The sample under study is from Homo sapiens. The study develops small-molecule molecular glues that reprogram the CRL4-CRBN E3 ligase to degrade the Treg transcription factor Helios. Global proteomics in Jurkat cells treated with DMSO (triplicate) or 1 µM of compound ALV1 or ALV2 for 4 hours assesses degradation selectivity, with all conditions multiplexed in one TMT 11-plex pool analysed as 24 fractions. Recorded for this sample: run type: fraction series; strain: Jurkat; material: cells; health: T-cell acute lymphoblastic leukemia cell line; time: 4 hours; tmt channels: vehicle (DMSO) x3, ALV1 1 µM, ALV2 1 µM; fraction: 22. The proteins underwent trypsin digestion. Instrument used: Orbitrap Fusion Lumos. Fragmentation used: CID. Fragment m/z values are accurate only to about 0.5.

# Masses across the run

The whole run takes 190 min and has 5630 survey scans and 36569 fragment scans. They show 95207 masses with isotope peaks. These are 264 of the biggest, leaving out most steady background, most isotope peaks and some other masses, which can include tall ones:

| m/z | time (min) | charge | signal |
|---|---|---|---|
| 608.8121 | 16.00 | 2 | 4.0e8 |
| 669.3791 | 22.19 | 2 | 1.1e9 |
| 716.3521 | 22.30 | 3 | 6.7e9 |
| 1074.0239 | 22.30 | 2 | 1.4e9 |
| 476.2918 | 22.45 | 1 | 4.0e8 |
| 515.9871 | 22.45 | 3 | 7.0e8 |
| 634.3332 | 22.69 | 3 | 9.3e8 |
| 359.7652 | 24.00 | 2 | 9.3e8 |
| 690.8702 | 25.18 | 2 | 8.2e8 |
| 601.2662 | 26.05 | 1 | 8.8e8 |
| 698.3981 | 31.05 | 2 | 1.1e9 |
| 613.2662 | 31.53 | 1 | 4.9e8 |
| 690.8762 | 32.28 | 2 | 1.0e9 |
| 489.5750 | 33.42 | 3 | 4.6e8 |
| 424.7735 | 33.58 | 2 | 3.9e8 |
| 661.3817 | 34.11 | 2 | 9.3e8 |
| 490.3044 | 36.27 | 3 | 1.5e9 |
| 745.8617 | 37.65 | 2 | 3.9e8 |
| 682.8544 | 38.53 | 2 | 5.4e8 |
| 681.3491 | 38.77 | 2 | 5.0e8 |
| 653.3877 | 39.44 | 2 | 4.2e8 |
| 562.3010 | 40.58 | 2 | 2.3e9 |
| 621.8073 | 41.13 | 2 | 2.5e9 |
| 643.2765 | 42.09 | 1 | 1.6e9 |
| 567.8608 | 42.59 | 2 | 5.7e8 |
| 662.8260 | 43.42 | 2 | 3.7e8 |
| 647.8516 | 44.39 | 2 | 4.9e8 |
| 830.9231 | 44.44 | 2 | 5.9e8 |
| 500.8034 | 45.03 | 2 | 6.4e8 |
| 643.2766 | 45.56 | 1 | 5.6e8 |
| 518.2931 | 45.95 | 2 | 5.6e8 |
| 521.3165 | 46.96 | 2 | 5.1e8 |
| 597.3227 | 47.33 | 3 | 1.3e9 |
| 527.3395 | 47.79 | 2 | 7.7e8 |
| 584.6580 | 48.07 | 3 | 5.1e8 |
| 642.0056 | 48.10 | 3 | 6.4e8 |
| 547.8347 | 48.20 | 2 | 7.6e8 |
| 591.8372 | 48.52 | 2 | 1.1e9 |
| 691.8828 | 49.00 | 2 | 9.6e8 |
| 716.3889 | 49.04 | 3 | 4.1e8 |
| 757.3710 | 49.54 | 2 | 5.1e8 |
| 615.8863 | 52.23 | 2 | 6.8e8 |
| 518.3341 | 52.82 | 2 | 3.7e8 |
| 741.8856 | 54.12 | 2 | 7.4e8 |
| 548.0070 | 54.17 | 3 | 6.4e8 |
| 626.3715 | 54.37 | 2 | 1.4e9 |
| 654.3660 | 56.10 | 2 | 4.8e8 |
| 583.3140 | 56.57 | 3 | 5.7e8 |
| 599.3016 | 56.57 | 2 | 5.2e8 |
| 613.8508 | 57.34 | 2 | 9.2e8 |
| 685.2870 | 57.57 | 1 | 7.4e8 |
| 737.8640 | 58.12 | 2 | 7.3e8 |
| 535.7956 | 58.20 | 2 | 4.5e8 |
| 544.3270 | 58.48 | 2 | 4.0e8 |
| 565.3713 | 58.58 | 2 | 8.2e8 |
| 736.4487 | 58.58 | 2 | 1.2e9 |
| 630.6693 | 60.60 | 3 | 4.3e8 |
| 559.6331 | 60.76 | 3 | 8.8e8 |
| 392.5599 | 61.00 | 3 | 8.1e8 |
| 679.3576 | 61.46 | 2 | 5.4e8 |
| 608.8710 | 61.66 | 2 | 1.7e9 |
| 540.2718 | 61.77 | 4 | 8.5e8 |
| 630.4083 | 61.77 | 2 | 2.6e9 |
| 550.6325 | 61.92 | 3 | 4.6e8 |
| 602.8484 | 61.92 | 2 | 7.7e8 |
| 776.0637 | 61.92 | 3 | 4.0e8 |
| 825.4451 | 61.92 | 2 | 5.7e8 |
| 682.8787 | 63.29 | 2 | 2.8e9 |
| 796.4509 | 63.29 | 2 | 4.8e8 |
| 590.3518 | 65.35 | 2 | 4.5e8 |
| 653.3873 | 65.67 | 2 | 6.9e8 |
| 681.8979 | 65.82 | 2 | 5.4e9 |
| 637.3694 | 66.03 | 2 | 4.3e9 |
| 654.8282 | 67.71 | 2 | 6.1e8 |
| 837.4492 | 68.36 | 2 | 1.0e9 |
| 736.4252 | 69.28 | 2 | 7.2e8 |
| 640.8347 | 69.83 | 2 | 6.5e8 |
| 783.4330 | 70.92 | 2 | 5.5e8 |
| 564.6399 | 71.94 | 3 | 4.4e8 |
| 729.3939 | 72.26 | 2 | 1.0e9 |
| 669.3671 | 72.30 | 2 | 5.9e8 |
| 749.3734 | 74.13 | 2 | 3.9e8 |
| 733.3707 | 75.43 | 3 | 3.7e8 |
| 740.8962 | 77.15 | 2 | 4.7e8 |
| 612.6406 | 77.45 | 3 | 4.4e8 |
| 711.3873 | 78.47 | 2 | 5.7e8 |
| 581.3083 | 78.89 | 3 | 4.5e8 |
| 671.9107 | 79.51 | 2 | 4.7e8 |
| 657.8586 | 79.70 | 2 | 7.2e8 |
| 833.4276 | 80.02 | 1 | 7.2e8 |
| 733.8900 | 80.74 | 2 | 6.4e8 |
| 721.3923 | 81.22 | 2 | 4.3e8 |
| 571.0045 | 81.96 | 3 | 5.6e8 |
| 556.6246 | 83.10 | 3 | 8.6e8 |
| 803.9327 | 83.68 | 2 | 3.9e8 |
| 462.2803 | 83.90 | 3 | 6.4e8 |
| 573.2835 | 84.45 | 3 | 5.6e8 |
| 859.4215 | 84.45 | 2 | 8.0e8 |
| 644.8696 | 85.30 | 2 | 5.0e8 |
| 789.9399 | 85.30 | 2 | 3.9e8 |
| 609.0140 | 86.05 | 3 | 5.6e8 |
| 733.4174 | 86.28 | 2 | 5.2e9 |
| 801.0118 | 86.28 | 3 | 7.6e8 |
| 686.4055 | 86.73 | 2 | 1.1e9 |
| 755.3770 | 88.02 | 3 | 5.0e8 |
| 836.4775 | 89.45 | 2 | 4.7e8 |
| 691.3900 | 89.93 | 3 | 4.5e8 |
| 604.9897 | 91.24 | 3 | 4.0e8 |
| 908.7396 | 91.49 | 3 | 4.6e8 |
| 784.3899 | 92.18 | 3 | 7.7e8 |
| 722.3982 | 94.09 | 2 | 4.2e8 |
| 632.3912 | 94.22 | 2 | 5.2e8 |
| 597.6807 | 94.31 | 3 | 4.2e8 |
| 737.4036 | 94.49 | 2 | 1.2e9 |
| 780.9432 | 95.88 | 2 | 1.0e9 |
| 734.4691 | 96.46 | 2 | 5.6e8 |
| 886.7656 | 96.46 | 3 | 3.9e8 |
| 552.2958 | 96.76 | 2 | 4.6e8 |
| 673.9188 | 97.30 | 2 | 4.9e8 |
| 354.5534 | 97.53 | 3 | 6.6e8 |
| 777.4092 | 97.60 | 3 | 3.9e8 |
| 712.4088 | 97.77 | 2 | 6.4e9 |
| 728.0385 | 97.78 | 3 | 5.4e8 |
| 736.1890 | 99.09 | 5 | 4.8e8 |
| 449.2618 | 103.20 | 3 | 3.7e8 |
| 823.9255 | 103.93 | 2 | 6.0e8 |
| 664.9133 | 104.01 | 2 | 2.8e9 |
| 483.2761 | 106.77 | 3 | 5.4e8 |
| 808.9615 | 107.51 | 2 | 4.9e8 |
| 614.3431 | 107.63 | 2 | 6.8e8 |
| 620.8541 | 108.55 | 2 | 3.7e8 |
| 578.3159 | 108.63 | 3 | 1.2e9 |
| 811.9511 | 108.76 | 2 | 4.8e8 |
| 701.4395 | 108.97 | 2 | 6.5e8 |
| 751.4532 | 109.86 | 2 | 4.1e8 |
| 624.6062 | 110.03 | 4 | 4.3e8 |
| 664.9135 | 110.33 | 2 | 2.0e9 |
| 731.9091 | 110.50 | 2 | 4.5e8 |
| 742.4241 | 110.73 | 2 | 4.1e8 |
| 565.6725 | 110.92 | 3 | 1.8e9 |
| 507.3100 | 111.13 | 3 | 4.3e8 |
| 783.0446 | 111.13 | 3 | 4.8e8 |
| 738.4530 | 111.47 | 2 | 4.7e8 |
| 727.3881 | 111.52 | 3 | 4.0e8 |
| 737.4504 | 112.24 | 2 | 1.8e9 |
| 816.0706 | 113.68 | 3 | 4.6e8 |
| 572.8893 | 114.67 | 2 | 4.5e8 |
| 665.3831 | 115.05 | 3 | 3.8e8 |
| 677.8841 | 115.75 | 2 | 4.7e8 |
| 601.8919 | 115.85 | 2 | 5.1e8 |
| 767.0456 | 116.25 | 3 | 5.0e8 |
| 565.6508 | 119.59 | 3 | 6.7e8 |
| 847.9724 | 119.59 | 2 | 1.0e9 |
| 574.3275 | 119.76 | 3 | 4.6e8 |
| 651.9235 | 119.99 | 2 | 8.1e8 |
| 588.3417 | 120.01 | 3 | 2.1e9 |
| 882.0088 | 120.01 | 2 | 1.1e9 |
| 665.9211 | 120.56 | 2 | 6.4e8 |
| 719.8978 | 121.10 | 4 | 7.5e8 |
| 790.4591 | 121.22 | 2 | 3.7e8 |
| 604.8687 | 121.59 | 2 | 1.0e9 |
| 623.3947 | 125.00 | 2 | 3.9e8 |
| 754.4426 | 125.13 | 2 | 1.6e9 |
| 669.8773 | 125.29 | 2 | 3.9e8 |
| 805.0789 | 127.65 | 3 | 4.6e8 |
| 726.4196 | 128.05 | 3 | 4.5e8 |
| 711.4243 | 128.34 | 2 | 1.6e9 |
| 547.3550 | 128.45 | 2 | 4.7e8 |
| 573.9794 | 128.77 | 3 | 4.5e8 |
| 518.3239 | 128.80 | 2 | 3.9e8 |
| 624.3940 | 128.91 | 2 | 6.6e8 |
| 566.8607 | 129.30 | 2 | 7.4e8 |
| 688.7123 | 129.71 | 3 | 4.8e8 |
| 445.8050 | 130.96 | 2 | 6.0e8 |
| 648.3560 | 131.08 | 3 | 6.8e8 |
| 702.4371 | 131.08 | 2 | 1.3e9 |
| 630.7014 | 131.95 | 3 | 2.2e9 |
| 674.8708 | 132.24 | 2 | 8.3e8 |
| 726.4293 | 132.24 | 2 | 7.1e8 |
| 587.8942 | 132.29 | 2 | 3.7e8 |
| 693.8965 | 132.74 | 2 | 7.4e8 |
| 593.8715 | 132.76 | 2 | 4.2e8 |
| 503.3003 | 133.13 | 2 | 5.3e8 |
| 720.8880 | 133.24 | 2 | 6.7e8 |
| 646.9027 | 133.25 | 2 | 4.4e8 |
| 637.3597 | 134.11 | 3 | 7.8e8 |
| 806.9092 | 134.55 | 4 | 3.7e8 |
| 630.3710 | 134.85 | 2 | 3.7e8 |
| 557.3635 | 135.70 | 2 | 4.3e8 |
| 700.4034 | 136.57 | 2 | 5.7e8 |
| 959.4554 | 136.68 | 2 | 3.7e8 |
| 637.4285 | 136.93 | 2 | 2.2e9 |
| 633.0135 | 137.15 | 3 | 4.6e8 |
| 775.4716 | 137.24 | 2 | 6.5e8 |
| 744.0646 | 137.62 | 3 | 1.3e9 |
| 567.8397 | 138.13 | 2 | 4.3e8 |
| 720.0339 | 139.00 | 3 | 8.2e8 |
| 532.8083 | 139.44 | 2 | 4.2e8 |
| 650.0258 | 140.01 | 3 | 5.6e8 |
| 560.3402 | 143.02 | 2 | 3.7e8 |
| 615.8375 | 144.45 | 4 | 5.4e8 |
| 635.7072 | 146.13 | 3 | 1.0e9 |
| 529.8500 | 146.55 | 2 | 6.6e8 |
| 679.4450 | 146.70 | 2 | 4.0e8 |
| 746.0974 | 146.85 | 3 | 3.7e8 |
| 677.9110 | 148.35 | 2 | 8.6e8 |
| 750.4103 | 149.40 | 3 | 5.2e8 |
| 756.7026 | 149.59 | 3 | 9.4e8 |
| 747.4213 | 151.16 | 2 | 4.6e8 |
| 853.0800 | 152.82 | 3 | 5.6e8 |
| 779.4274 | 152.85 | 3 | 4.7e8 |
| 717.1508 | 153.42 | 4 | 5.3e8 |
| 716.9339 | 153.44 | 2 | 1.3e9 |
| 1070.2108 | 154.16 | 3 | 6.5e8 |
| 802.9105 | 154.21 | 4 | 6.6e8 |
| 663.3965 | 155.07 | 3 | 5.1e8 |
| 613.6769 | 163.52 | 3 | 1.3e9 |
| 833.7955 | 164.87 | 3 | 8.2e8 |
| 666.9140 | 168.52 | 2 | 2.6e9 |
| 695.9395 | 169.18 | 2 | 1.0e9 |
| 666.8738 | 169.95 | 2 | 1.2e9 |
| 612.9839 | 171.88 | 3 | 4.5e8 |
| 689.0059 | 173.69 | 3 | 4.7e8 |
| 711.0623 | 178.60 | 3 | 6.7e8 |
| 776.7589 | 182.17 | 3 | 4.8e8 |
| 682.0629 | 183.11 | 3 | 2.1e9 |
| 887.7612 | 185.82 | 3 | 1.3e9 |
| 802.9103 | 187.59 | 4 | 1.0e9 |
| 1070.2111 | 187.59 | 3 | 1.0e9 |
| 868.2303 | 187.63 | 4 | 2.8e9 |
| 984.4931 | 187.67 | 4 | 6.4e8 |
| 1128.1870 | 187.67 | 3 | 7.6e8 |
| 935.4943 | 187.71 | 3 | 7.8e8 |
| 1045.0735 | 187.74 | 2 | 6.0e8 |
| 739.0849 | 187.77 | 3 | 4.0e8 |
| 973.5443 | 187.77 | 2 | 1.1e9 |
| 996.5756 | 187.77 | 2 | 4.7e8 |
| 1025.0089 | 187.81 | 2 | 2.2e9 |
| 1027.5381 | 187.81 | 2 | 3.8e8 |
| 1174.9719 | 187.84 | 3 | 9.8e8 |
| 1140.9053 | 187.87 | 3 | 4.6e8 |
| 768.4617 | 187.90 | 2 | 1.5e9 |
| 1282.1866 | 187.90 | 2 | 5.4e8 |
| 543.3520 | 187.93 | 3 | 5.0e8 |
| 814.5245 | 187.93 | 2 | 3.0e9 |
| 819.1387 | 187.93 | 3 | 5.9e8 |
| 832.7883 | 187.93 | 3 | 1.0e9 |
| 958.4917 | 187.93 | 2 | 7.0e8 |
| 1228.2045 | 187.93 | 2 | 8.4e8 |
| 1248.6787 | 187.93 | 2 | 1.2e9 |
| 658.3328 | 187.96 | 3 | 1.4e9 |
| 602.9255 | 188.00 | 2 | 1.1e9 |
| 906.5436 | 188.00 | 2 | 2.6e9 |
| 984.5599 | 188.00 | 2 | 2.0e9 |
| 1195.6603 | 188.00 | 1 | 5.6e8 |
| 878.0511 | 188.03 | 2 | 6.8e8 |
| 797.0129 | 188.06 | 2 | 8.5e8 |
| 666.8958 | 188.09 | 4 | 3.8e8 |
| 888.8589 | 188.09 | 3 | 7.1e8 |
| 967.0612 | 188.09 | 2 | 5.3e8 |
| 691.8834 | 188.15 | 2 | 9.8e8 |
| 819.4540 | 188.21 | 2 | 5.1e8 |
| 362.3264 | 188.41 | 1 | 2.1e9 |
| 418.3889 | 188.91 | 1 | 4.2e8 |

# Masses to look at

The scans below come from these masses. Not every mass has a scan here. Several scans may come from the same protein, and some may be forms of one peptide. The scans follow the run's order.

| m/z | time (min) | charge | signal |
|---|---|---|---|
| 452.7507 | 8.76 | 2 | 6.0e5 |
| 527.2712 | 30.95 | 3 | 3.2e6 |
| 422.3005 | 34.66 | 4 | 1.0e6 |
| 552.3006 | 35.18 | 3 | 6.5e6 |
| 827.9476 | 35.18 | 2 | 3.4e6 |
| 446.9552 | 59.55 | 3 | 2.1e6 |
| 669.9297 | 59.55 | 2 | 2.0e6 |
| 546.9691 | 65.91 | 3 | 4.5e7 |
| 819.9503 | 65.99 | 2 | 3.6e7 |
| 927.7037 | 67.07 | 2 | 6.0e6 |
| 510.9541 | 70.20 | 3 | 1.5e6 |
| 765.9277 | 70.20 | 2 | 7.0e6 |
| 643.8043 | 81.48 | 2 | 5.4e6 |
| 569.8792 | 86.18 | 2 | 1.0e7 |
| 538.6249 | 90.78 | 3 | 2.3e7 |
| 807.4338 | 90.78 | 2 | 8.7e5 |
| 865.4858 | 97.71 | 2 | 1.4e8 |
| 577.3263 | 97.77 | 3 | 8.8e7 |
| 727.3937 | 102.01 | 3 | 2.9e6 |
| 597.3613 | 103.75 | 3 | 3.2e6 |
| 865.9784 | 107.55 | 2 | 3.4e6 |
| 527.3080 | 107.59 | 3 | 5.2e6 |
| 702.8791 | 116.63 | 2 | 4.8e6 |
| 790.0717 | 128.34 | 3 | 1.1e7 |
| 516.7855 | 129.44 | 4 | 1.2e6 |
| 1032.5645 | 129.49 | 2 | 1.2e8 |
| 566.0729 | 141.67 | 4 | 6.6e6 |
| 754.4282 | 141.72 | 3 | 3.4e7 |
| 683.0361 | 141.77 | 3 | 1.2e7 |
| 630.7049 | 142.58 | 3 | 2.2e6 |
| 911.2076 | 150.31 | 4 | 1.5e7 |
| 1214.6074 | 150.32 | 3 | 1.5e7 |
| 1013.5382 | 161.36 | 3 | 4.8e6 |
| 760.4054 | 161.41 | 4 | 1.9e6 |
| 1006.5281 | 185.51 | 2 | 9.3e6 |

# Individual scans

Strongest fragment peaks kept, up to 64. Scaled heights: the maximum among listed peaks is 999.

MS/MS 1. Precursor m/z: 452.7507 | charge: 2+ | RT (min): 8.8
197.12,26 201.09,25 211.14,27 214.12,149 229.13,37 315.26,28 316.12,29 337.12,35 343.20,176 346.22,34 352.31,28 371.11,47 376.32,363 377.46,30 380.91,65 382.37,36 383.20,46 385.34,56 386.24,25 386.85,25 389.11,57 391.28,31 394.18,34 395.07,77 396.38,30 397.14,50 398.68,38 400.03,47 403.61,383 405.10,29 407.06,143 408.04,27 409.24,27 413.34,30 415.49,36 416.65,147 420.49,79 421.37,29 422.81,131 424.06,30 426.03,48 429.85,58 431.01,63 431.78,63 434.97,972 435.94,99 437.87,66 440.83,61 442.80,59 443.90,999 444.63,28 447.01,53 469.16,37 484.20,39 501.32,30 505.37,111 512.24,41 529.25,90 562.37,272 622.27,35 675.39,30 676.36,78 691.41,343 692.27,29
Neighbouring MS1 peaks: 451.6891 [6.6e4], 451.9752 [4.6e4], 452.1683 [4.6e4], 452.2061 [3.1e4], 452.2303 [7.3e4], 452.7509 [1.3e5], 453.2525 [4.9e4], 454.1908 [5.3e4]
Peak annotations: none made
First choice: unidentified

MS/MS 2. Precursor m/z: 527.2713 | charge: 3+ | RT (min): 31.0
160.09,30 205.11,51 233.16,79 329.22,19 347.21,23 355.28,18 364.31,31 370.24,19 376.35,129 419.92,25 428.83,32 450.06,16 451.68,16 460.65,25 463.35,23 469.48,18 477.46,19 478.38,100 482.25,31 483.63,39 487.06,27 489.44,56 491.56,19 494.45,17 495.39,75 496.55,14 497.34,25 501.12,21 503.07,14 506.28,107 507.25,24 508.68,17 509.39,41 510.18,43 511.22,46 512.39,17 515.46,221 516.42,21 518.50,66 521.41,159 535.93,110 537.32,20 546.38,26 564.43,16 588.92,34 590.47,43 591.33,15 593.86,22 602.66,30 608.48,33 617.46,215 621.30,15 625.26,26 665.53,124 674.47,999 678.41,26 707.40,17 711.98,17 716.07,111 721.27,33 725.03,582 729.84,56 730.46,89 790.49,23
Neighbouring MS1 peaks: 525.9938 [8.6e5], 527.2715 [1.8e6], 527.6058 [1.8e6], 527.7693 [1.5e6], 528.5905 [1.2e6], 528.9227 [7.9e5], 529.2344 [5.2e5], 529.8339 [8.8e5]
Peak annotations: 376.35 y1 | 489.44 y2 | 590.47 y3 | 364.31 y4²⁺ | 428.83 y5²⁺ | 478.38 y6²⁺ | 535.93 y7²⁺ | 617.46 y8²⁺ | 674.47 y9²⁺ | 725.03 y10²⁺ | 233.16 b2 | 347.21 b3 | 510.18 b4 | 625.26 b5 | 546.38 b9²⁺ | 665.53 y9-H2O²⁺ | 716.07 y10-H2O²⁺ | 205.11 a2 | 521.41 prec-H2O³⁺ | 591.33 y3 13C
First choice: MTNYDVEHTIK[TMT6plex] 99%

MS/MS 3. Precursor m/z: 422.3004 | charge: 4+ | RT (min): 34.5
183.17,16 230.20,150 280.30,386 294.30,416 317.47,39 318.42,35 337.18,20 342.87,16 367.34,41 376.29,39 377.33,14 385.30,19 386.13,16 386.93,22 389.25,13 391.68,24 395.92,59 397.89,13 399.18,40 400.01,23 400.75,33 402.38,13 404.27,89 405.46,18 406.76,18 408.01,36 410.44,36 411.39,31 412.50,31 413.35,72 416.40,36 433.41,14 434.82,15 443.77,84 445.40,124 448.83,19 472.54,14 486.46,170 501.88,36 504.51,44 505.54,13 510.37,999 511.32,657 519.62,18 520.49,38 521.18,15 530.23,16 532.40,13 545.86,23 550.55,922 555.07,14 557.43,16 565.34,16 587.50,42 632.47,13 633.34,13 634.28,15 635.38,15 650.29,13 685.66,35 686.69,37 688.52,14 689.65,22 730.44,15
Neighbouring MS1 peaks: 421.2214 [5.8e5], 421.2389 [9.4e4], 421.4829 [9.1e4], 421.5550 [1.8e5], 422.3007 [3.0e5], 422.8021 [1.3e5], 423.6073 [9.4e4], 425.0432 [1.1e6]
Peak annotations: 376.29 y1 | 445.40 y4²⁺ | 501.88 y5²⁺ | 550.55 y6²⁺ | 587.50 b1 | 294.30 b1²⁺ | 377.33 y1 13C
First choice: [TMT6plex]-K[TMT6plex]PLVGK[TMT6plex]K[TMT6plex] 99%

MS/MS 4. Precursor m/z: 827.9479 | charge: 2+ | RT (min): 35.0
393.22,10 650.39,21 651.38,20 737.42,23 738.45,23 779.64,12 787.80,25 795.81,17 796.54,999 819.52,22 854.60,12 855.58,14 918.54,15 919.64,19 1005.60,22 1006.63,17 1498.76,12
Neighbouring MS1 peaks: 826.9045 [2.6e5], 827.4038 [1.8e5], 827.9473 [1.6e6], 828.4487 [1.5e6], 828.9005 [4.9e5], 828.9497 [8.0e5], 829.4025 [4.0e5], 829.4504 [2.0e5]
Peak annotations: 651.38 y3 | 918.54 y6 | 1005.60 y7 | 393.22 b1 | 650.39 b3 | 737.42 b4 | 1006.63 y7 13C
First choice: [TMT6plex]-YQESPGIQM[Oxidation]K[TMT6plex] 90%

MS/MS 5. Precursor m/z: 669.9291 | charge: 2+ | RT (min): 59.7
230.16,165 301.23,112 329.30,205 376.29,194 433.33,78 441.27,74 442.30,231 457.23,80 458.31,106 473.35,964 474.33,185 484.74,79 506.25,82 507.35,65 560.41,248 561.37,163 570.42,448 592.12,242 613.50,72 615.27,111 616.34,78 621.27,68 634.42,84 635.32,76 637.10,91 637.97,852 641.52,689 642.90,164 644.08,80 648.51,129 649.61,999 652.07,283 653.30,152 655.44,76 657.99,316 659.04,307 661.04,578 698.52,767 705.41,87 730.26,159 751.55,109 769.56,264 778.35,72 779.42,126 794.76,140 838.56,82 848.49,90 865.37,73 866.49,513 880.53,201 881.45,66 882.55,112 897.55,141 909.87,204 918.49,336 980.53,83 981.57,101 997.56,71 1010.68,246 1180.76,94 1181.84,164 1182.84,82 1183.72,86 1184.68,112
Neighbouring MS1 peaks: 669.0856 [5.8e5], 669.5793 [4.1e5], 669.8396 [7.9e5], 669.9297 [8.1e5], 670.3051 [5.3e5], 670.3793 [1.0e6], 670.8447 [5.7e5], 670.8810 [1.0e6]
Peak annotations: 376.29 y1 | 473.35 y2 | 698.52 y4 | 769.56 y5 | 897.55 y6 | 1010.68 y7 | 329.30 b1 | 442.30 b2 | 570.42 b3 | 641.52 b4 | 866.49 b6 | 751.55 y5-H2O | 880.53 y6-NH3 | 848.49 b6-H2O | 301.23 a1 | 613.50 a4 | 838.56 a6 | 661.04 prec-H2O²⁺ | 474.33 y2 13C | 881.45 y6-NH3 13C
First choice: [TMT6plex]-VLQAPQPK[TMT6plex] 99%

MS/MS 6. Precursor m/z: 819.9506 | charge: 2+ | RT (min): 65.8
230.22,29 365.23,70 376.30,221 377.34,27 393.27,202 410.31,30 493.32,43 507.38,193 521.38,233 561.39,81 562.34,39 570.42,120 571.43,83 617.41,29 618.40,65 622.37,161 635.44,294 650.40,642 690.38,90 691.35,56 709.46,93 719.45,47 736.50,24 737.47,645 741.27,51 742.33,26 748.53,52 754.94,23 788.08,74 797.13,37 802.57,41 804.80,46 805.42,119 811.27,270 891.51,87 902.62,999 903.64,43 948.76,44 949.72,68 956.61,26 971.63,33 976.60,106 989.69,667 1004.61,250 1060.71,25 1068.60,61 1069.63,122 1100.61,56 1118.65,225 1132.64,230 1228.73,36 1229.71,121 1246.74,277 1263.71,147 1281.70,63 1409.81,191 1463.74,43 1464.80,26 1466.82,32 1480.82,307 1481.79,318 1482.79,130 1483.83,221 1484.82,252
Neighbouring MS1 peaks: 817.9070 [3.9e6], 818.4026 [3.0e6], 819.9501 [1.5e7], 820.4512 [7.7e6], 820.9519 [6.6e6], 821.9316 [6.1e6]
Compared with scan 4, this peptide measures about 15.99 Da lighter. The peaks in common include that scan's b1, b3 and b4. Moved by the same mass: that scan's y3 to 635.44, y6 to 902.62, y7 to 989.69.
Peak annotations: 376.30 y1 | 507.38 y2 | 635.44 y3 | 748.53 y4 | 805.42 y5 | 902.62 y6 | 989.69 y7 | 1118.65 y8 | 1246.74 y9 | 393.27 b1 | 521.38 b2 | 650.40 b3 | 737.47 b4 | 891.51 b6 | 1004.61 b7 | 1132.64 b8 | 1263.71 b9 | 617.41 y3-H2O | 618.40 y3-NH3 | 971.63 y7-H2O | 1100.61 y8-H2O | 1228.73 y9-H2O | 1229.71 y9-NH3 | 719.45 b4-H2O | 365.23 a1 | 493.32 a2 | 622.37 a3 | 709.46 a4 | 976.60 a7 | 811.27 prec-H2O²⁺ | 377.34 y1 13C | 903.64 y6 13C
First choice: [TMT6plex]-YQESPGIQMK[TMT6plex] 99%

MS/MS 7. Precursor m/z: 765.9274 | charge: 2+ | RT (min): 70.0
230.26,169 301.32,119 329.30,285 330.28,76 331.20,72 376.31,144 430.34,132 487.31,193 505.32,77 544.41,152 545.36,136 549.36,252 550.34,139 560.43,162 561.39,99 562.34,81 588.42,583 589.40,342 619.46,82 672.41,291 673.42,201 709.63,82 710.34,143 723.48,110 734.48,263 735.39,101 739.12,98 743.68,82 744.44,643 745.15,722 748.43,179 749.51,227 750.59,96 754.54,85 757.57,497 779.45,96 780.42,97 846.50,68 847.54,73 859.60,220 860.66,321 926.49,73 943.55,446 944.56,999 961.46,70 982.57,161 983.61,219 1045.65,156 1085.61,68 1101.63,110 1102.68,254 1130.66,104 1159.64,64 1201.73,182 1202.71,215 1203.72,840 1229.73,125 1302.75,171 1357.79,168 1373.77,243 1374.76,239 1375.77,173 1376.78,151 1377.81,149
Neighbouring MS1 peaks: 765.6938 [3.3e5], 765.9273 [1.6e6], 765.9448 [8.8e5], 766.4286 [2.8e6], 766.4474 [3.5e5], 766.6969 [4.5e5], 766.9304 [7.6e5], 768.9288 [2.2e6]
Peak annotations: 549.36 y4 | 749.51 y6 | 846.50 y7 | 943.55 y8 | 1101.63 y10 | 1202.71 y11 | 329.30 b1 | 430.34 b2 | 487.31 b3 | 588.42 b4 | 982.57 b8 | 926.49 y8-NH3 | 301.32 a1 | 560.43 a4 | 754.54 a6 | 750.59 y6 13C
First choice: [TMT6plex]-VTGTPPAEFVQR 99%

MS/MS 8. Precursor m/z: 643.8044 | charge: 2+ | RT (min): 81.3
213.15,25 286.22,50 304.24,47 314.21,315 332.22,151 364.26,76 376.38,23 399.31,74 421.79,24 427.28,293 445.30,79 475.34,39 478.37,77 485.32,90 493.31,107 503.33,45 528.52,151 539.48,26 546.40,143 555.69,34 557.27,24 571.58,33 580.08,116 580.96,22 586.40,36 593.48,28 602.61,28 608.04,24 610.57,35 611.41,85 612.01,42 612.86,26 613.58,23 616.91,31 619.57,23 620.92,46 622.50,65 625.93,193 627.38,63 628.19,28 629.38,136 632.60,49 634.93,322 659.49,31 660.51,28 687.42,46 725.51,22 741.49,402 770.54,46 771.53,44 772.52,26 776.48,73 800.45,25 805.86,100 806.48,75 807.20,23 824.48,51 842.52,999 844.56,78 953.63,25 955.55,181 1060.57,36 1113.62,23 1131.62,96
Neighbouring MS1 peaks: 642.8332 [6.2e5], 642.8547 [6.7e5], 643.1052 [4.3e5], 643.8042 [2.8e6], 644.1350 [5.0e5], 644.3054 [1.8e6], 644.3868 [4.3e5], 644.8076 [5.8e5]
Peak annotations: none made
First choice: none found

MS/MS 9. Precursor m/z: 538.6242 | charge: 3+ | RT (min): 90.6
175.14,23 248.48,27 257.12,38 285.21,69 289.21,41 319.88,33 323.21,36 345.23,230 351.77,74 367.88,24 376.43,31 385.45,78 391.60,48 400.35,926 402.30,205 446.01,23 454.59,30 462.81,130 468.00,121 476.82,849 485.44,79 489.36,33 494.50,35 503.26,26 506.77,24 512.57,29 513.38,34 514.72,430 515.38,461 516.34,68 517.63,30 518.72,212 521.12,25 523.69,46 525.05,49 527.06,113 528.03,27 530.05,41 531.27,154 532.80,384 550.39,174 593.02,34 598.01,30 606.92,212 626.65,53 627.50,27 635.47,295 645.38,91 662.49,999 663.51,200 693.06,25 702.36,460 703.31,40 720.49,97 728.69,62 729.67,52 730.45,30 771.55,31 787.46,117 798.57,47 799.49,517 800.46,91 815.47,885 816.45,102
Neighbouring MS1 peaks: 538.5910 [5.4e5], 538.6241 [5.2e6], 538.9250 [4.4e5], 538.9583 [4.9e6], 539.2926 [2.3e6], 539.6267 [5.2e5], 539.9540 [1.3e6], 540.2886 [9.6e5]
Peak annotations: 175.14 y1 | 289.21 y2 | 515.38 y4 | 662.49 y5 | 799.49 y6 | 400.35 y6²⁺ | 485.44 y8²⁺ | 635.47 y11²⁺ | 345.23 b1 | 531.27 b3 | 645.38 b4 | 702.36 b5 | 815.47 b6 | 476.82 b7²⁺ | 550.39 b8²⁺ | 720.49 b11²⁺ | 468.00 b7-H2O²⁺ | 402.30 y3 or b2 | 606.92 y10²⁺ or b9²⁺ | 532.80 prec-H2O³⁺ | 516.34 y4 13C | 703.31 b5 13C | 800.46 y6 13C | 816.45 b6 13C
First choice: [TMT6plex]-N[Deamidated]GENGIHFLLNR 98%

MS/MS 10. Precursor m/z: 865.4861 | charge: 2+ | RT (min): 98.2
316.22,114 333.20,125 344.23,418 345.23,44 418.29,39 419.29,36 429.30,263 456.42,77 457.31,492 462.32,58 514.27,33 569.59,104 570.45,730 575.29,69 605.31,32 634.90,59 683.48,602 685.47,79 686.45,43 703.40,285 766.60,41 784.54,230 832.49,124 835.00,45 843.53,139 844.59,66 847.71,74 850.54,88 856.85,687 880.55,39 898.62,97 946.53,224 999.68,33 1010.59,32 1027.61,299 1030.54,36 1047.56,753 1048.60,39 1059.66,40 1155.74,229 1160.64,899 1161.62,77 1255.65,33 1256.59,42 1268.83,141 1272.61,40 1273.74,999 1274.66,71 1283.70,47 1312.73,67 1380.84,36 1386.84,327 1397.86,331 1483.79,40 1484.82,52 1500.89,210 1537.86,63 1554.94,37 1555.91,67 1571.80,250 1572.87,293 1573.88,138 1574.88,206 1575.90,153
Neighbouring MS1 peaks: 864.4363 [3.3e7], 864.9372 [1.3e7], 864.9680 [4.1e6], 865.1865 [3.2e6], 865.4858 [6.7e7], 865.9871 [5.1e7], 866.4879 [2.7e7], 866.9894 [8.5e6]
Peak annotations: 333.20 y3 | 462.32 y4 | 575.29 y5 | 703.40 y6 | 832.49 y7 | 946.53 y8 | 1047.56 y9 | 1160.64 y10 | 1273.74 y11 | 1386.84 y12 | 344.23 b1 | 457.31 b2 | 570.45 b3 | 683.48 b4 | 784.54 b5 | 898.62 b6 | 1027.61 b7 | 1155.74 b8 | 1268.83 b9 | 1397.86 b10 | 1484.82 b11 | 1555.91 b12 | 1030.54 y9-NH3 | 1255.65 y11-H2O | 766.60 b5-H2O | 880.55 b6-H2O | 1010.59 b7-NH3 | 1380.84 b10-NH3 | 1537.86 b12-H2O | 429.30 a2 | 999.68 a7 | 316.22 a1 or y3-NH3 | 856.85 prec-H2O²⁺ | 1048.60 y9 13C | 1161.62 y10 13C | 1274.66 y11 13C
First choice: [TMT6plex]-NILLTNEQLESAR 99%

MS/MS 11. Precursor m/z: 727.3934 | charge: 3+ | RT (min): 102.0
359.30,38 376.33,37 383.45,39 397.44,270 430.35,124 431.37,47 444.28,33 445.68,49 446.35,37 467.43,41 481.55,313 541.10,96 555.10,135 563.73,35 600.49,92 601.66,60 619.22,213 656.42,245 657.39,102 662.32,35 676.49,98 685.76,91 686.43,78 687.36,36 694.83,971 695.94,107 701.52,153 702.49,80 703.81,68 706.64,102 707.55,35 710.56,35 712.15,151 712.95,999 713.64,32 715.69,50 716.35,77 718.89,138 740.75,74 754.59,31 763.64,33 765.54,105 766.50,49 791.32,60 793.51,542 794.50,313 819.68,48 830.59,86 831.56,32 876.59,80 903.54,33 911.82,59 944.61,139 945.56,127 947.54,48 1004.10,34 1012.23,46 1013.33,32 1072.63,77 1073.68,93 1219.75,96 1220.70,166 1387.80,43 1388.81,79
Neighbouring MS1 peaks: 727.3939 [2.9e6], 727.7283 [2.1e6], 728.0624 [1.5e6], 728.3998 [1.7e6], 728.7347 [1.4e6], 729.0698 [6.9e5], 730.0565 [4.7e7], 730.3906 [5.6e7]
Peak annotations: 359.30 y3 | 600.49 y6 | 701.52 y7 | 830.59 y8 | 944.61 y9 | 1072.63 y10 | 1219.75 y11 | 1387.80 y13 | 694.83 y13²⁺ | 656.42 b4 | 793.51 b5 | 397.44 b5²⁺ | 481.55 b7²⁺ | 555.10 b8²⁺ | 619.22 b9²⁺ | 819.68 b13²⁺ | 765.54 a5 | 430.35 y4 or b2 | 657.39 b4 13C | 702.49 y7 13C | 794.50 b5 13C | 831.56 y8 13C
First choice: [TMT6plex]-SLPEHPAFQNETGIAALR 99%

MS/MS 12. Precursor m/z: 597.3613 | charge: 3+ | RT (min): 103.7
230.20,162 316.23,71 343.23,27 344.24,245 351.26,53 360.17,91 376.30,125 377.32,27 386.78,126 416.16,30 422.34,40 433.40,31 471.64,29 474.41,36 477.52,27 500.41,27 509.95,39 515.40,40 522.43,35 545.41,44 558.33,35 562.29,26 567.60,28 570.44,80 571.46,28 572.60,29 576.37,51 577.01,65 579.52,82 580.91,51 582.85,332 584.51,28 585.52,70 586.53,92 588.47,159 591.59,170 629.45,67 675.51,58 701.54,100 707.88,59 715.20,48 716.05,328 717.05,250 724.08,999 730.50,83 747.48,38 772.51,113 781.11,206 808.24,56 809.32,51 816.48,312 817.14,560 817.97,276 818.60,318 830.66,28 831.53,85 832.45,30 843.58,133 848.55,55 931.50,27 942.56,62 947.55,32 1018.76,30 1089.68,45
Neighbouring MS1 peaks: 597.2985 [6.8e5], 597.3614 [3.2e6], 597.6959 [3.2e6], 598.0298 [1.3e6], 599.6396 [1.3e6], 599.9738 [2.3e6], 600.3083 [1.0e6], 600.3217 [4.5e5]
Peak annotations: 376.30 y1 | 747.48 y4 | 848.55 y5 | 947.55 y6 | 474.41 y6²⁺ | 1018.76 y7 | 509.95 y7²⁺ | 1089.68 y8 | 545.41 y8²⁺ | 675.51 y10²⁺ | 724.08 y11²⁺ | 344.24 b1 | 588.47 b3 | 701.54 b4 | 772.51 b5 | 386.78 b5²⁺ | 843.58 b6 | 422.34 b6²⁺ | 942.56 b7 | 522.43 b8²⁺ | 515.40 y2-NH3 | 629.45 y3-NH3 | 730.50 y4-NH3 | 830.66 y5-H2O | 831.53 y5-NH3 | 570.44 b3-H2O | 316.23 a1 | 591.59 prec-H2O³⁺ | 377.32 y1 13C | 832.45 y5-NH3 13C
First choice: [TMT6plex]-NPFLAAVTTNRK[TMT6plex] 99%

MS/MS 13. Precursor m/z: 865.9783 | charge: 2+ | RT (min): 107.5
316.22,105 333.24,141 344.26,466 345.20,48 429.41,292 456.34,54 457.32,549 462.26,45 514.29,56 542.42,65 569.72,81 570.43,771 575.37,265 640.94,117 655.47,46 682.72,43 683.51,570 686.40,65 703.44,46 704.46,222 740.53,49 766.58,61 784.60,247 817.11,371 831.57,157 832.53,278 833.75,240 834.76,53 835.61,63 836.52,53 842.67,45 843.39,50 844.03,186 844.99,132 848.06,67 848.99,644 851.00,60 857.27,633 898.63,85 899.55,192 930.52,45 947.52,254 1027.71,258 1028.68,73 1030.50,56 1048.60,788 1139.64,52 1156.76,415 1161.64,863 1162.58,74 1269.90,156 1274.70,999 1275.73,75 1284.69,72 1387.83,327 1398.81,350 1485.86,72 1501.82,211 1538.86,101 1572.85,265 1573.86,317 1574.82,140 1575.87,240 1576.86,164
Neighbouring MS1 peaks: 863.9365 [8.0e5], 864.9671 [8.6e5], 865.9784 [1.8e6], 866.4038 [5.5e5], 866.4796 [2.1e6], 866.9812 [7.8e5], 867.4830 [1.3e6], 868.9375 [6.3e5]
Against scan 10, this peptide measures about 0.98 Da heavier. The peaks in common include that scan's b3, b4, b5, b6, b7, y3, y4 and y5.
Peak annotations: 333.24 y3 | 462.26 y4 | 575.37 y5 | 704.46 y6 | 947.52 y8 | 1048.60 y9 | 1161.64 y10 | 1274.70 y11 | 1387.83 y12 | 344.26 b1 | 457.32 b2 | 570.43 b3 | 683.51 b4 | 784.60 b5 | 898.63 b6 | 1027.71 b7 | 1156.76 b8 | 1269.90 b9 | 1398.81 b10 | 1485.86 b11 | 686.40 y6-H2O | 930.52 y8-NH3 | 1030.50 y9-H2O | 766.58 b5-H2O | 1139.64 b8-NH3 | 1538.86 b12-H2O | 429.41 a2 | 542.42 a3 | 655.47 a4 | 316.22 a1 or y3-NH3 | 857.27 prec-H2O²⁺ | 1028.68 b7 13C | 1162.58 y10 13C | 1275.73 y11 13C
First choice: [TMT6plex]-NILLTNEQ[Deamidated]LESAR 70%; alternatively [TMT6plex]-NILLTN[Deamidated]EQLESAR 30%
Same sequence; the site is what is uncertain.

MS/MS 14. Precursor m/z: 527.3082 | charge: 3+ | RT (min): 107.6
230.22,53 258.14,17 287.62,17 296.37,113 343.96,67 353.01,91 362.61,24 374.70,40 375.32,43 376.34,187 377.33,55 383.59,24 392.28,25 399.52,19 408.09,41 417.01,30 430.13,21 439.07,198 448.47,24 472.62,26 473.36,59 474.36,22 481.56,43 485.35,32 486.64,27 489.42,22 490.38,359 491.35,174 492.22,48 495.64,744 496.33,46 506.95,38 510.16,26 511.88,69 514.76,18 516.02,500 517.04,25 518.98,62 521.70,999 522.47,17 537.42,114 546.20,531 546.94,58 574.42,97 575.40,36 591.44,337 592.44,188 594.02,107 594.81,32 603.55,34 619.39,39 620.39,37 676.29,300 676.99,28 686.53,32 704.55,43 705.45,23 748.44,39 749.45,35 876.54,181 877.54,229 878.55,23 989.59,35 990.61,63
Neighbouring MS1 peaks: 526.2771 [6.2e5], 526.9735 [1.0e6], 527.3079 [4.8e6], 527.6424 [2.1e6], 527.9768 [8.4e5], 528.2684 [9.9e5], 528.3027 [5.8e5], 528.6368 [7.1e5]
Peak annotations: 376.34 y1 | 591.44 y3 | 296.37 y3²⁺ | 704.55 y4 | 353.01 y4²⁺ | 417.01 y5²⁺ | 619.39 b3 | 748.44 b4 | 876.54 b5 | 439.07 b5²⁺ | 989.59 b6 | 495.64 b6²⁺ | 574.42 y3-NH3 | 686.53 y4-H2O | 490.38 y2 or b2 | 546.20 y7²⁺ or b7²⁺ | 594.02 b8-H2O²⁺ or y8-NH3²⁺ | 521.70 prec-H2O³⁺ | 575.40 y3-NH3 13C | 705.45 y4 13C
First choice: [TMT6plex]-FIEEQLTNK[TMT6plex] 99%

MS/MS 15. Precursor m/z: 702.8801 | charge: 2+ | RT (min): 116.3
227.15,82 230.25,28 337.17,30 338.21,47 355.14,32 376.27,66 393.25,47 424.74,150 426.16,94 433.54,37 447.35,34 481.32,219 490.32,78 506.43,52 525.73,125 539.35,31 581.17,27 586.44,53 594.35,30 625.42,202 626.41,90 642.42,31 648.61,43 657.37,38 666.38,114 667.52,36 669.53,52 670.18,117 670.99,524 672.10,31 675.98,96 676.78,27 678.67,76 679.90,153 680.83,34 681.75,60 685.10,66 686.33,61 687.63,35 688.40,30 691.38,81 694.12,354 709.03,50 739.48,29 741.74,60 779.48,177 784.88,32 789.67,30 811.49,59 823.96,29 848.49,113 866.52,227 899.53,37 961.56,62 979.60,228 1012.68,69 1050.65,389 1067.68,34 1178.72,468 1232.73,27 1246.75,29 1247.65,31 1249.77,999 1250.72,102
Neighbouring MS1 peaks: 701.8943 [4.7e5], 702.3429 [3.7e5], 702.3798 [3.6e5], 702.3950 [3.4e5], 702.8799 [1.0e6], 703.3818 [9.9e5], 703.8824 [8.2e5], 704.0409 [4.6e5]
Peak annotations: 227.15 y2 | 355.14 y3 | 426.16 y4 | 539.35 y5 | 626.41 y6 | 739.48 y7 | 899.53 y8 | 1012.68 y9 | 393.25 b1 | 506.43 b2 | 666.38 b3 | 779.48 b4 | 866.52 b5 | 979.60 b6 | 1050.65 b7 | 1178.72 b8 | 1249.77 b9 | 337.17 y3-H2O | 338.21 y3-NH3 | 848.49 b5-H2O | 961.56 b6-H2O | 1232.73 b9-NH3 | 694.12 prec-H2O²⁺ | 667.52 b3 13C | 1250.72 b9 13C
First choice: [TMT6plex]-YLC[Carbamidomethyl]ISLAQAH 99%

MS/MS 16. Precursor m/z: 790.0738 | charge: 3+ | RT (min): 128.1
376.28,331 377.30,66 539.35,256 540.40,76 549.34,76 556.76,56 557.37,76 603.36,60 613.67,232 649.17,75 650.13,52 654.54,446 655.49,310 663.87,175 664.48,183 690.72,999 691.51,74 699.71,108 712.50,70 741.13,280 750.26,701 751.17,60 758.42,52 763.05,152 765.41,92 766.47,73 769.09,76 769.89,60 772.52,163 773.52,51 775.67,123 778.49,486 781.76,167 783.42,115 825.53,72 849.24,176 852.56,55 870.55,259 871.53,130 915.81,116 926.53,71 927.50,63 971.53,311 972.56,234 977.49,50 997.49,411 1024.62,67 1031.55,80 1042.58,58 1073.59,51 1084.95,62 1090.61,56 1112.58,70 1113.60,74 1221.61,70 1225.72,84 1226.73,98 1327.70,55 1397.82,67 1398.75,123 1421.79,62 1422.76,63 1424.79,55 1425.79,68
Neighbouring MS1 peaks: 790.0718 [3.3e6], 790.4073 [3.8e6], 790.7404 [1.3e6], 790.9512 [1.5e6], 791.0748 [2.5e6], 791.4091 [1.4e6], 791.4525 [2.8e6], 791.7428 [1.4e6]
Peak annotations: 376.28 y1 | 539.35 y2 | 654.54 y3 | 783.42 y4 | 870.55 y5 | 971.53 y6 | 1042.58 y7 | 772.52 y12²⁺ | 549.34 b3 | 712.50 b4 | 825.53 b5 | 926.53 b6 | 1112.58 b8 | 556.76 b8²⁺ | 1225.72 b9 | 613.67 b9²⁺ | 663.87 b10²⁺ | 1397.82 b11 | 699.71 b11²⁺ | 750.26 b12²⁺ | 915.81 b15²⁺ | 765.41 y4-H2O | 1024.62 y7-H2O | 690.72 b11-H2O²⁺ | 741.13 b12-H2O²⁺ | 849.24 b14-H2O²⁺ | 540.40 y2 13C | 871.53 y5 13C | 972.56 y6 13C
First choice: [TMT6plex]-M[Oxidation]ATYLTGELTATSEDYK[TMT6plex] 99%

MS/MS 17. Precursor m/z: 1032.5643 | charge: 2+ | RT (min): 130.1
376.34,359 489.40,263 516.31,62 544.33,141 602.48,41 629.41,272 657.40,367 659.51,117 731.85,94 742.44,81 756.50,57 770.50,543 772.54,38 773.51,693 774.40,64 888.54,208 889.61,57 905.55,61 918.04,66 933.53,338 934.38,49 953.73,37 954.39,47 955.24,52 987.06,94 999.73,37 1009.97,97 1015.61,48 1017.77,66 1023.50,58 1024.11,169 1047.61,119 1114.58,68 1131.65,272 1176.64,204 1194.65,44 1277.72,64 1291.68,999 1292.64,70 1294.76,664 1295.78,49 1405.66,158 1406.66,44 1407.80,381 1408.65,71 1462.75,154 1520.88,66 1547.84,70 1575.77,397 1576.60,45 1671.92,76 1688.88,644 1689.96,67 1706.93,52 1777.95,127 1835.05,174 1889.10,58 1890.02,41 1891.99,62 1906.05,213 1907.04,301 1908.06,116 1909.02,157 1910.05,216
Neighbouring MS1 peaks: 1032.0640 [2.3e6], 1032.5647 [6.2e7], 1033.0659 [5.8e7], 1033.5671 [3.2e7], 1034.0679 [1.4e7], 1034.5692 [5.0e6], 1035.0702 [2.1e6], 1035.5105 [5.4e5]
Peak annotations: 376.34 y1 | 489.40 y2 | 602.48 y3 | 659.51 y4 | 773.51 y5 | 888.54 y6 | 1131.65 y8 | 1294.76 y9 | 1407.80 y10 | 1520.88 y11 | 1777.95 y13 | 544.33 b3 | 657.40 b4 | 770.50 b5 | 933.53 b6 | 1047.61 b7 | 1176.64 b8 | 1291.68 b9 | 1405.66 b10 | 1462.75 b11 | 1575.77 b12 | 1688.88 b13 | 756.50 y5-NH3 | 999.73 y7-H2O | 1114.58 y8-NH3 | 1277.72 y9-NH3 | 1671.92 b13-NH3 | 516.31 a3 | 629.41 a4 | 742.44 a5 | 905.55 a6 | 1547.84 a12 | 1023.50 prec-H2O²⁺ | 774.40 y5 13C | 934.38 b6 13C | 1292.64 b9 13C | 1295.78 y9 13C | 1406.66 b10 13C | 1408.65 y10 13C | 1576.60 b12 13C | 1689.96 b13 13C
First choice: [TMT6plex]-GPC[Carbamidomethyl]IIYNEDNGIIK[TMT6plex] 99%

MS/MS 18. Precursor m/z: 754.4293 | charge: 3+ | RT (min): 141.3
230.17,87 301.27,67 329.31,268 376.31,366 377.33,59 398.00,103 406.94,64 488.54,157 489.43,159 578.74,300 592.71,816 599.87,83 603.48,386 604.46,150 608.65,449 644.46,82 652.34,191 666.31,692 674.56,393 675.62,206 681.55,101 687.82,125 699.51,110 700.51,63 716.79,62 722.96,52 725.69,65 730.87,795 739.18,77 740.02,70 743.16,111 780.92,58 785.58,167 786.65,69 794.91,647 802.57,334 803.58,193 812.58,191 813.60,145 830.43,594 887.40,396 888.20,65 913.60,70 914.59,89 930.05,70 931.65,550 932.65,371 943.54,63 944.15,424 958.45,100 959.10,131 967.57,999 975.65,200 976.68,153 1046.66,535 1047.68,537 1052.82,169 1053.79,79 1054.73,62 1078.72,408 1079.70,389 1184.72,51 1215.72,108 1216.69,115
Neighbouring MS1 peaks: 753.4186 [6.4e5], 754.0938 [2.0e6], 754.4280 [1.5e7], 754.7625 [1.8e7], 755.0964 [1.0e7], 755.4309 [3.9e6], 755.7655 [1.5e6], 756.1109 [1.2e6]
Peak annotations: 376.31 y1 | 489.43 y2 | 603.48 y3 | 674.56 y4 | 802.57 y5 | 931.65 y6 | 1078.72 y7 | 1215.72 y8 | 608.65 y8²⁺ | 725.69 y10²⁺ | 329.31 b1 | 699.51 b5 | 812.58 b6 | 406.94 b6²⁺ | 975.65 b7 | 488.54 b7²⁺ | 1046.66 b8 | 592.71 b9²⁺ | 666.31 b10²⁺ | 730.87 b11²⁺ | 794.91 b12²⁺ | 830.43 b13²⁺ | 887.40 b14²⁺ | 943.54 b15²⁺ | 913.60 y6-H2O | 914.59 y6-NH3 | 681.55 b5-H2O | 301.27 a1 | 785.58 y5-NH3 or b12-H2O²⁺ | 377.33 y1 13C | 604.46 y3 13C | 675.62 y4 13C | 700.51 b5 13C | 803.58 y5 13C | 932.65 y6 13C | 976.68 b7 13C
First choice: [TMT6plex]-VPATTLYAHFEQANIK[TMT6plex] 99%

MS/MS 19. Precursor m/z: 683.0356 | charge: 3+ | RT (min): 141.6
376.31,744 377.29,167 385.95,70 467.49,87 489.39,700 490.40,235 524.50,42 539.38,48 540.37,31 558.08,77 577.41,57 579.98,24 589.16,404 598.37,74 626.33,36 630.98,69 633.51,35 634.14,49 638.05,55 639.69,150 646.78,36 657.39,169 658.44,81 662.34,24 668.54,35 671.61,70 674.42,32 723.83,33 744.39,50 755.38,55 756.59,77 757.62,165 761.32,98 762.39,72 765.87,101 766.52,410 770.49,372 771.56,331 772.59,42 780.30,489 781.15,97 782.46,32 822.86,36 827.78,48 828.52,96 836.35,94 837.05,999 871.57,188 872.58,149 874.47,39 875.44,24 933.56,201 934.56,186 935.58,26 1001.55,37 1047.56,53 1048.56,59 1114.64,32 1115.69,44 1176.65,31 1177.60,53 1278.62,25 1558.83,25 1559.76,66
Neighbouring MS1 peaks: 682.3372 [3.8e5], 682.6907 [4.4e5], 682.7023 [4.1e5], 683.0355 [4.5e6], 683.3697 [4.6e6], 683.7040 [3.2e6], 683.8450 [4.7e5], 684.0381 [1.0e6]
Relative to scan 17, the neutral mass is about 17.03 Da lighter. The peaks in common include scan 17's b4, b5, b6, b7, b8, y1 and y2. Shifted by that mass: scan 17's b12 to 1558.83, y5 to 756.59, y6 to 871.57, y8 to 1114.64.
Peak annotations: 376.31 y1 | 489.39 y2 | 756.59 y5 | 871.57 y6 | 1114.64 y8 | 558.08 y8²⁺ | 639.69 y9²⁺ | 657.39 b4 | 770.49 b5 | 933.56 b6 | 467.49 b6²⁺ | 1047.56 b7 | 524.50 b7²⁺ | 1176.65 b8 | 589.16 b8²⁺ | 1558.83 b12 | 780.30 b12²⁺ | 836.35 b13²⁺ | 579.98 b8-H2O²⁺ | 377.29 y1 13C | 490.40 y2 13C | 658.44 b4 13C
First choice: [TMT6plex]-GPC[Carbamidomethyl]IIYNEDN[Ammonia-loss]GIIK[TMT6plex] 70%

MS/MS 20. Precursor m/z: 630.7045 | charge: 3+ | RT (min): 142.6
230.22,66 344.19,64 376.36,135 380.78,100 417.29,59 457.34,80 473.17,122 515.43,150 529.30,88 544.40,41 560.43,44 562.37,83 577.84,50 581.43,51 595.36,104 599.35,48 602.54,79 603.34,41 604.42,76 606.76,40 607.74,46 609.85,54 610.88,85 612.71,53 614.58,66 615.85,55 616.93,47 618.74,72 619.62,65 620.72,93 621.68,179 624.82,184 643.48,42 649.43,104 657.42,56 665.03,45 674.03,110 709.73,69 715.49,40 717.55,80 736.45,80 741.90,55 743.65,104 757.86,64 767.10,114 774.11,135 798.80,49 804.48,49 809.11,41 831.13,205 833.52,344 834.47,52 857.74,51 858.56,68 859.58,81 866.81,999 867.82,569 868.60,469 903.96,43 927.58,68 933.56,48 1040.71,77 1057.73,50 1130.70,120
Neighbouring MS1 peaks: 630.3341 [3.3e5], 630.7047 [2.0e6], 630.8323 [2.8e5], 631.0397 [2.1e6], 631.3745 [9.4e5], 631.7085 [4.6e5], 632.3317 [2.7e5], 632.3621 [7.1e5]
Peak annotations: 376.36 y1 | 562.37 y2 | 649.43 y3 | 736.45 y4 | 833.52 y5 | 417.29 y5²⁺ | 1130.70 y8 | 717.55 y10²⁺ | 774.11 y11²⁺ | 344.19 b1 | 457.34 b2 | 604.42 b3 | 380.78 b4²⁺ | 1057.73 b7 | 529.30 b7²⁺ | 577.84 b8²⁺ | 621.68 b9²⁺ | 665.03 b10²⁺ | 544.40 y2-H2O | 927.58 b6-NH3 | 624.82 prec-H2O³⁺ | 834.47 y5 13C
First choice: [TMT6plex]-NLFRPSLPSSWK[TMT6plex] 99%

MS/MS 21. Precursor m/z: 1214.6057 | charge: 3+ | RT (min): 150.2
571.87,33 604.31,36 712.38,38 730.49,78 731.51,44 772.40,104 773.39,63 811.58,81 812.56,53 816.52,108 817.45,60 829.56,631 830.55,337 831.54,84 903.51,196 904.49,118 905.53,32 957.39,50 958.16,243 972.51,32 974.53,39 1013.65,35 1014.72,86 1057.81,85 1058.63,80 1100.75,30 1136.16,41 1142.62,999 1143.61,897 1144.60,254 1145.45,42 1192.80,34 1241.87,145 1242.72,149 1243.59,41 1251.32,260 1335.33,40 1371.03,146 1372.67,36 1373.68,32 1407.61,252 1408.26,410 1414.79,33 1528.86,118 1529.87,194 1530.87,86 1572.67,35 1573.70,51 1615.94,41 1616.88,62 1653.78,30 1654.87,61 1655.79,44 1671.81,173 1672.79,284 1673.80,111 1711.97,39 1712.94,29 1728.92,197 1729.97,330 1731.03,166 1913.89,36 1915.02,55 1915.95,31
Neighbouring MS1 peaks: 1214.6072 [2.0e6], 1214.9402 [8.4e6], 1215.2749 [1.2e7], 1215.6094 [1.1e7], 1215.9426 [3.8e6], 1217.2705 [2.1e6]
Peak annotations: 604.31 y5 | 816.52 y7 | 903.51 y8 | 974.53 y9 | 1142.62 y11 | 571.87 y11²⁺ | 1913.89 y19 | 1057.81 y21²⁺ | 1407.61 y29²⁺ | 730.49 b5 | 829.56 b6 | 1013.65 b8 | 1100.75 b9 | 1372.67 b12 | 1528.86 b14 | 1615.94 b15 | 1728.92 b16 | 712.38 b5-H2O | 811.58 b6-H2O | 1711.97 b16-NH3 | 1241.87 b24-H2O²⁺ or y12 | 731.51 b5 13C | 817.45 y7 13C | 830.55 b6 13C | 904.49 y8 13C | 1143.61 y11 13C | 1373.68 b12 13C | 1712.94 b16-NH3 13C
First choice: [TMT6plex]-ALSQTVPSSGTNGVSLPADC[Carbamidomethyl]TGAVPAASPDTAAWR 90%

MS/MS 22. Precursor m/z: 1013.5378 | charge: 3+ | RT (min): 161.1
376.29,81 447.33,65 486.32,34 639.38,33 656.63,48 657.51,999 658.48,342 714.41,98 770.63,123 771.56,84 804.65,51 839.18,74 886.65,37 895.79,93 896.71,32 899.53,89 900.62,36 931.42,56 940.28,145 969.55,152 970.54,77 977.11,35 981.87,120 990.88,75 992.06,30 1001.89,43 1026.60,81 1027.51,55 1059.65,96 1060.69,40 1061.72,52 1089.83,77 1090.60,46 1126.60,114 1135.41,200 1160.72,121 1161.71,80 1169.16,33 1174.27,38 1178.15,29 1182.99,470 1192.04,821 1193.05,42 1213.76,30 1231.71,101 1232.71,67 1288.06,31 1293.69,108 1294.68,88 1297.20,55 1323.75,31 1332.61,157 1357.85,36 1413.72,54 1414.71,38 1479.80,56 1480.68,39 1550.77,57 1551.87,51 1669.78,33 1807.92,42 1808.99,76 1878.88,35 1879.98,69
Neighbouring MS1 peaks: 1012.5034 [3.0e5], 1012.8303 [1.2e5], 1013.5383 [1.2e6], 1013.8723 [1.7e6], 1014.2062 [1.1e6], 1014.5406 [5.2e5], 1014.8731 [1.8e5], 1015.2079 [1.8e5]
Peak annotations: 376.29 y1 | 447.33 y2 | 657.51 y4 | 770.63 y5 | 899.53 y6 | 1059.65 y7 | 1160.72 y8 | 1231.71 y9 | 486.32 b3 | 714.41 b7 | 969.55 b10 | 1026.60 b11 | 1293.69 b14 | 1479.80 b16 | 1550.77 b17 | 804.65 b18²⁺ | 1807.92 b20 | 1878.88 b21 | 940.28 b21²⁺ | 1135.41 b24²⁺ | 1213.76 y9-H2O | 639.38 b6-H2O | 895.79 b20-H2O²⁺ | 981.87 b22-H2O²⁺ | 1061.72 b23-H2O²⁺ | 1182.99 b25-H2O²⁺ or y23-H2O²⁺ | 1192.04 y23²⁺ or b25²⁺ | 658.48 y4 13C | 900.62 y6 13C | 970.54 b10 13C | 1027.51 b11 13C | 1060.69 y7 13C | 1161.71 y8 13C | 1232.71 y9 13C | 1294.68 b14 13C | 1480.68 b16 13C | 1551.87 b17 13C
First choice: [TMT6plex]-GQAGGGGPGTGPGLGEAGSLATC[Carbamidomethyl]ELPLAK[TMT6plex] 99%

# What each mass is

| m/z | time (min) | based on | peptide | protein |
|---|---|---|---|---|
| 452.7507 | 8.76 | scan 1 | unlabelled | - |
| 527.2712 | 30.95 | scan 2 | MTNYDVEHTIK[TMT6plex] | ANXA6 |
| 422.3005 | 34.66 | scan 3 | [TMT6plex]-K[TMT6plex]PLVGK[TMT6plex]K[TMT6plex] | RPL4 |
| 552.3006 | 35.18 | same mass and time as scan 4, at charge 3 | [TMT6plex]-YQESPGIQM[Oxidation]K[TMT6plex] | DDX20 |
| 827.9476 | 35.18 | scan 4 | [TMT6plex]-YQESPGIQM[Oxidation]K[TMT6plex] | DDX20 |
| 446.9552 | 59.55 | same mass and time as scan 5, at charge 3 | [TMT6plex]-VLQAPQPK[TMT6plex] | RANBP3 |
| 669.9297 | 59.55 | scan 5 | [TMT6plex]-VLQAPQPK[TMT6plex] | RANBP3 |
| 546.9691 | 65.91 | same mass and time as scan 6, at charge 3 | [TMT6plex]-YQESPGIQMK[TMT6plex] | DDX20 |
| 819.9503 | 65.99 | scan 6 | [TMT6plex]-YQESPGIQMK[TMT6plex] | DDX20 |
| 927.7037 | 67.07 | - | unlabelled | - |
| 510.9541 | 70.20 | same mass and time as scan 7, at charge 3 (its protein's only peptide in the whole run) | [TMT6plex]-VTGTPPAEFVQR | MAPK12 (rests on one peptide) |
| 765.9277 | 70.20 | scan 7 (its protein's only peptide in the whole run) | [TMT6plex]-VTGTPPAEFVQR | MAPK12 (rests on one peptide) |
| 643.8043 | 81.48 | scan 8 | unlabelled | - |
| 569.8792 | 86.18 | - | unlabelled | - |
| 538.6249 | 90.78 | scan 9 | [TMT6plex]-N[Deamidated]GENGIHFLLNR | GRSF1 |
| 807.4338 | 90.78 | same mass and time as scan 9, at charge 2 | [TMT6plex]-N[Deamidated]GENGIHFLLNR | GRSF1 |
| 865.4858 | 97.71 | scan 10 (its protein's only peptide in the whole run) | [TMT6plex]-NILLTNEQLESAR | SFXN1 (rests on one peptide) |
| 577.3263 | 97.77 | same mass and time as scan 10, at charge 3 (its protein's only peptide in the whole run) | [TMT6plex]-NILLTNEQLESAR | SFXN1 (rests on one peptide) |
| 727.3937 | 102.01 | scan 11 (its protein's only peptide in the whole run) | [TMT6plex]-SLPEHPAFQNETGIAALR | TBC1D8 (rests on one peptide) |
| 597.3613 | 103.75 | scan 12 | [TMT6plex]-NPFLAAVTTNRK[TMT6plex] | POR |
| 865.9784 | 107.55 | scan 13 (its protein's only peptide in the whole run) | [TMT6plex]-NILLTNEQ[Deamidated]LESAR (site uncertain) | SFXN1 (rests on one peptide) |
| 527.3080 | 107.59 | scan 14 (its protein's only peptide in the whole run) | [TMT6plex]-FIEEQLTNK[TMT6plex] | FAM193A (rests on one peptide) |
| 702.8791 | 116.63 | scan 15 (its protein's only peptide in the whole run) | [TMT6plex]-YLC[Carbamidomethyl]ISLAQAH | METTL13 (rests on one peptide) |
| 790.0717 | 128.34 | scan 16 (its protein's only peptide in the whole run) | [TMT6plex]-M[Oxidation]ATYLTGELTATSEDYK[TMT6plex] | BLOC1S2 (rests on one peptide) |
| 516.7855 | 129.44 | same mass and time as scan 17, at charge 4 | [TMT6plex]-GPC[Carbamidomethyl]IIYNEDNGIIK[TMT6plex] | RPL4 |
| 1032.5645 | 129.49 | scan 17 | [TMT6plex]-GPC[Carbamidomethyl]IIYNEDNGIIK[TMT6plex] | RPL4 |
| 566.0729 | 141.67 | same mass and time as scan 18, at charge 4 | [TMT6plex]-VPATTLYAHFEQANIK[TMT6plex] | NUP54 |
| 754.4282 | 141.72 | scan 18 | [TMT6plex]-VPATTLYAHFEQANIK[TMT6plex] | NUP54 |
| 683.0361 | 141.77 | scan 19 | [TMT6plex]-GPC[Carbamidomethyl]IIYNEDN[Ammonia-loss]GIIK[TMT6plex] (uncertain) | RPL4, if the peptide is right |
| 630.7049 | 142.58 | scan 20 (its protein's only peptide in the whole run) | [TMT6plex]-NLFRPSLPSSWK[TMT6plex] | H6PD (rests on one peptide) |
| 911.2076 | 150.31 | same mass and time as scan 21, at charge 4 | [TMT6plex]-ALSQTVPSSGTNGVSLPADC[Carbamidomethyl]TGAVPAASPDTAAWR | RANBP3 |
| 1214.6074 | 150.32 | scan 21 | [TMT6plex]-ALSQTVPSSGTNGVSLPADC[Carbamidomethyl]TGAVPAASPDTAAWR | RANBP3 |
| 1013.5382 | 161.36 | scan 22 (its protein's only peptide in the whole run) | [TMT6plex]-GQAGGGGPGTGPGLGEAGSLATC[Carbamidomethyl]ELPLAK[TMT6plex] | MSRB2 (rests on one peptide) |
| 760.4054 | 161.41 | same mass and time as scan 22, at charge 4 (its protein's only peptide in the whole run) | [TMT6plex]-GQAGGGGPGTGPGLGEAGSLATC[Carbamidomethyl]ELPLAK[TMT6plex] | MSRB2 (rests on one peptide) |
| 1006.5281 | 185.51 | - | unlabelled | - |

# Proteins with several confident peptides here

- Scans 3 and 17: 2 peptides of Large ribosomal subunit protein uL4 (RPL4, P36578). These scans cover residues 206-219 and 394-400 of its 427 residues. Scan 19 may belong here too.
- Scans 5 and 21: 2 peptides of Ran-binding protein 3 (RANBP3, Q9H6Z4). These scans cover residues 176-218 of its 567 residues.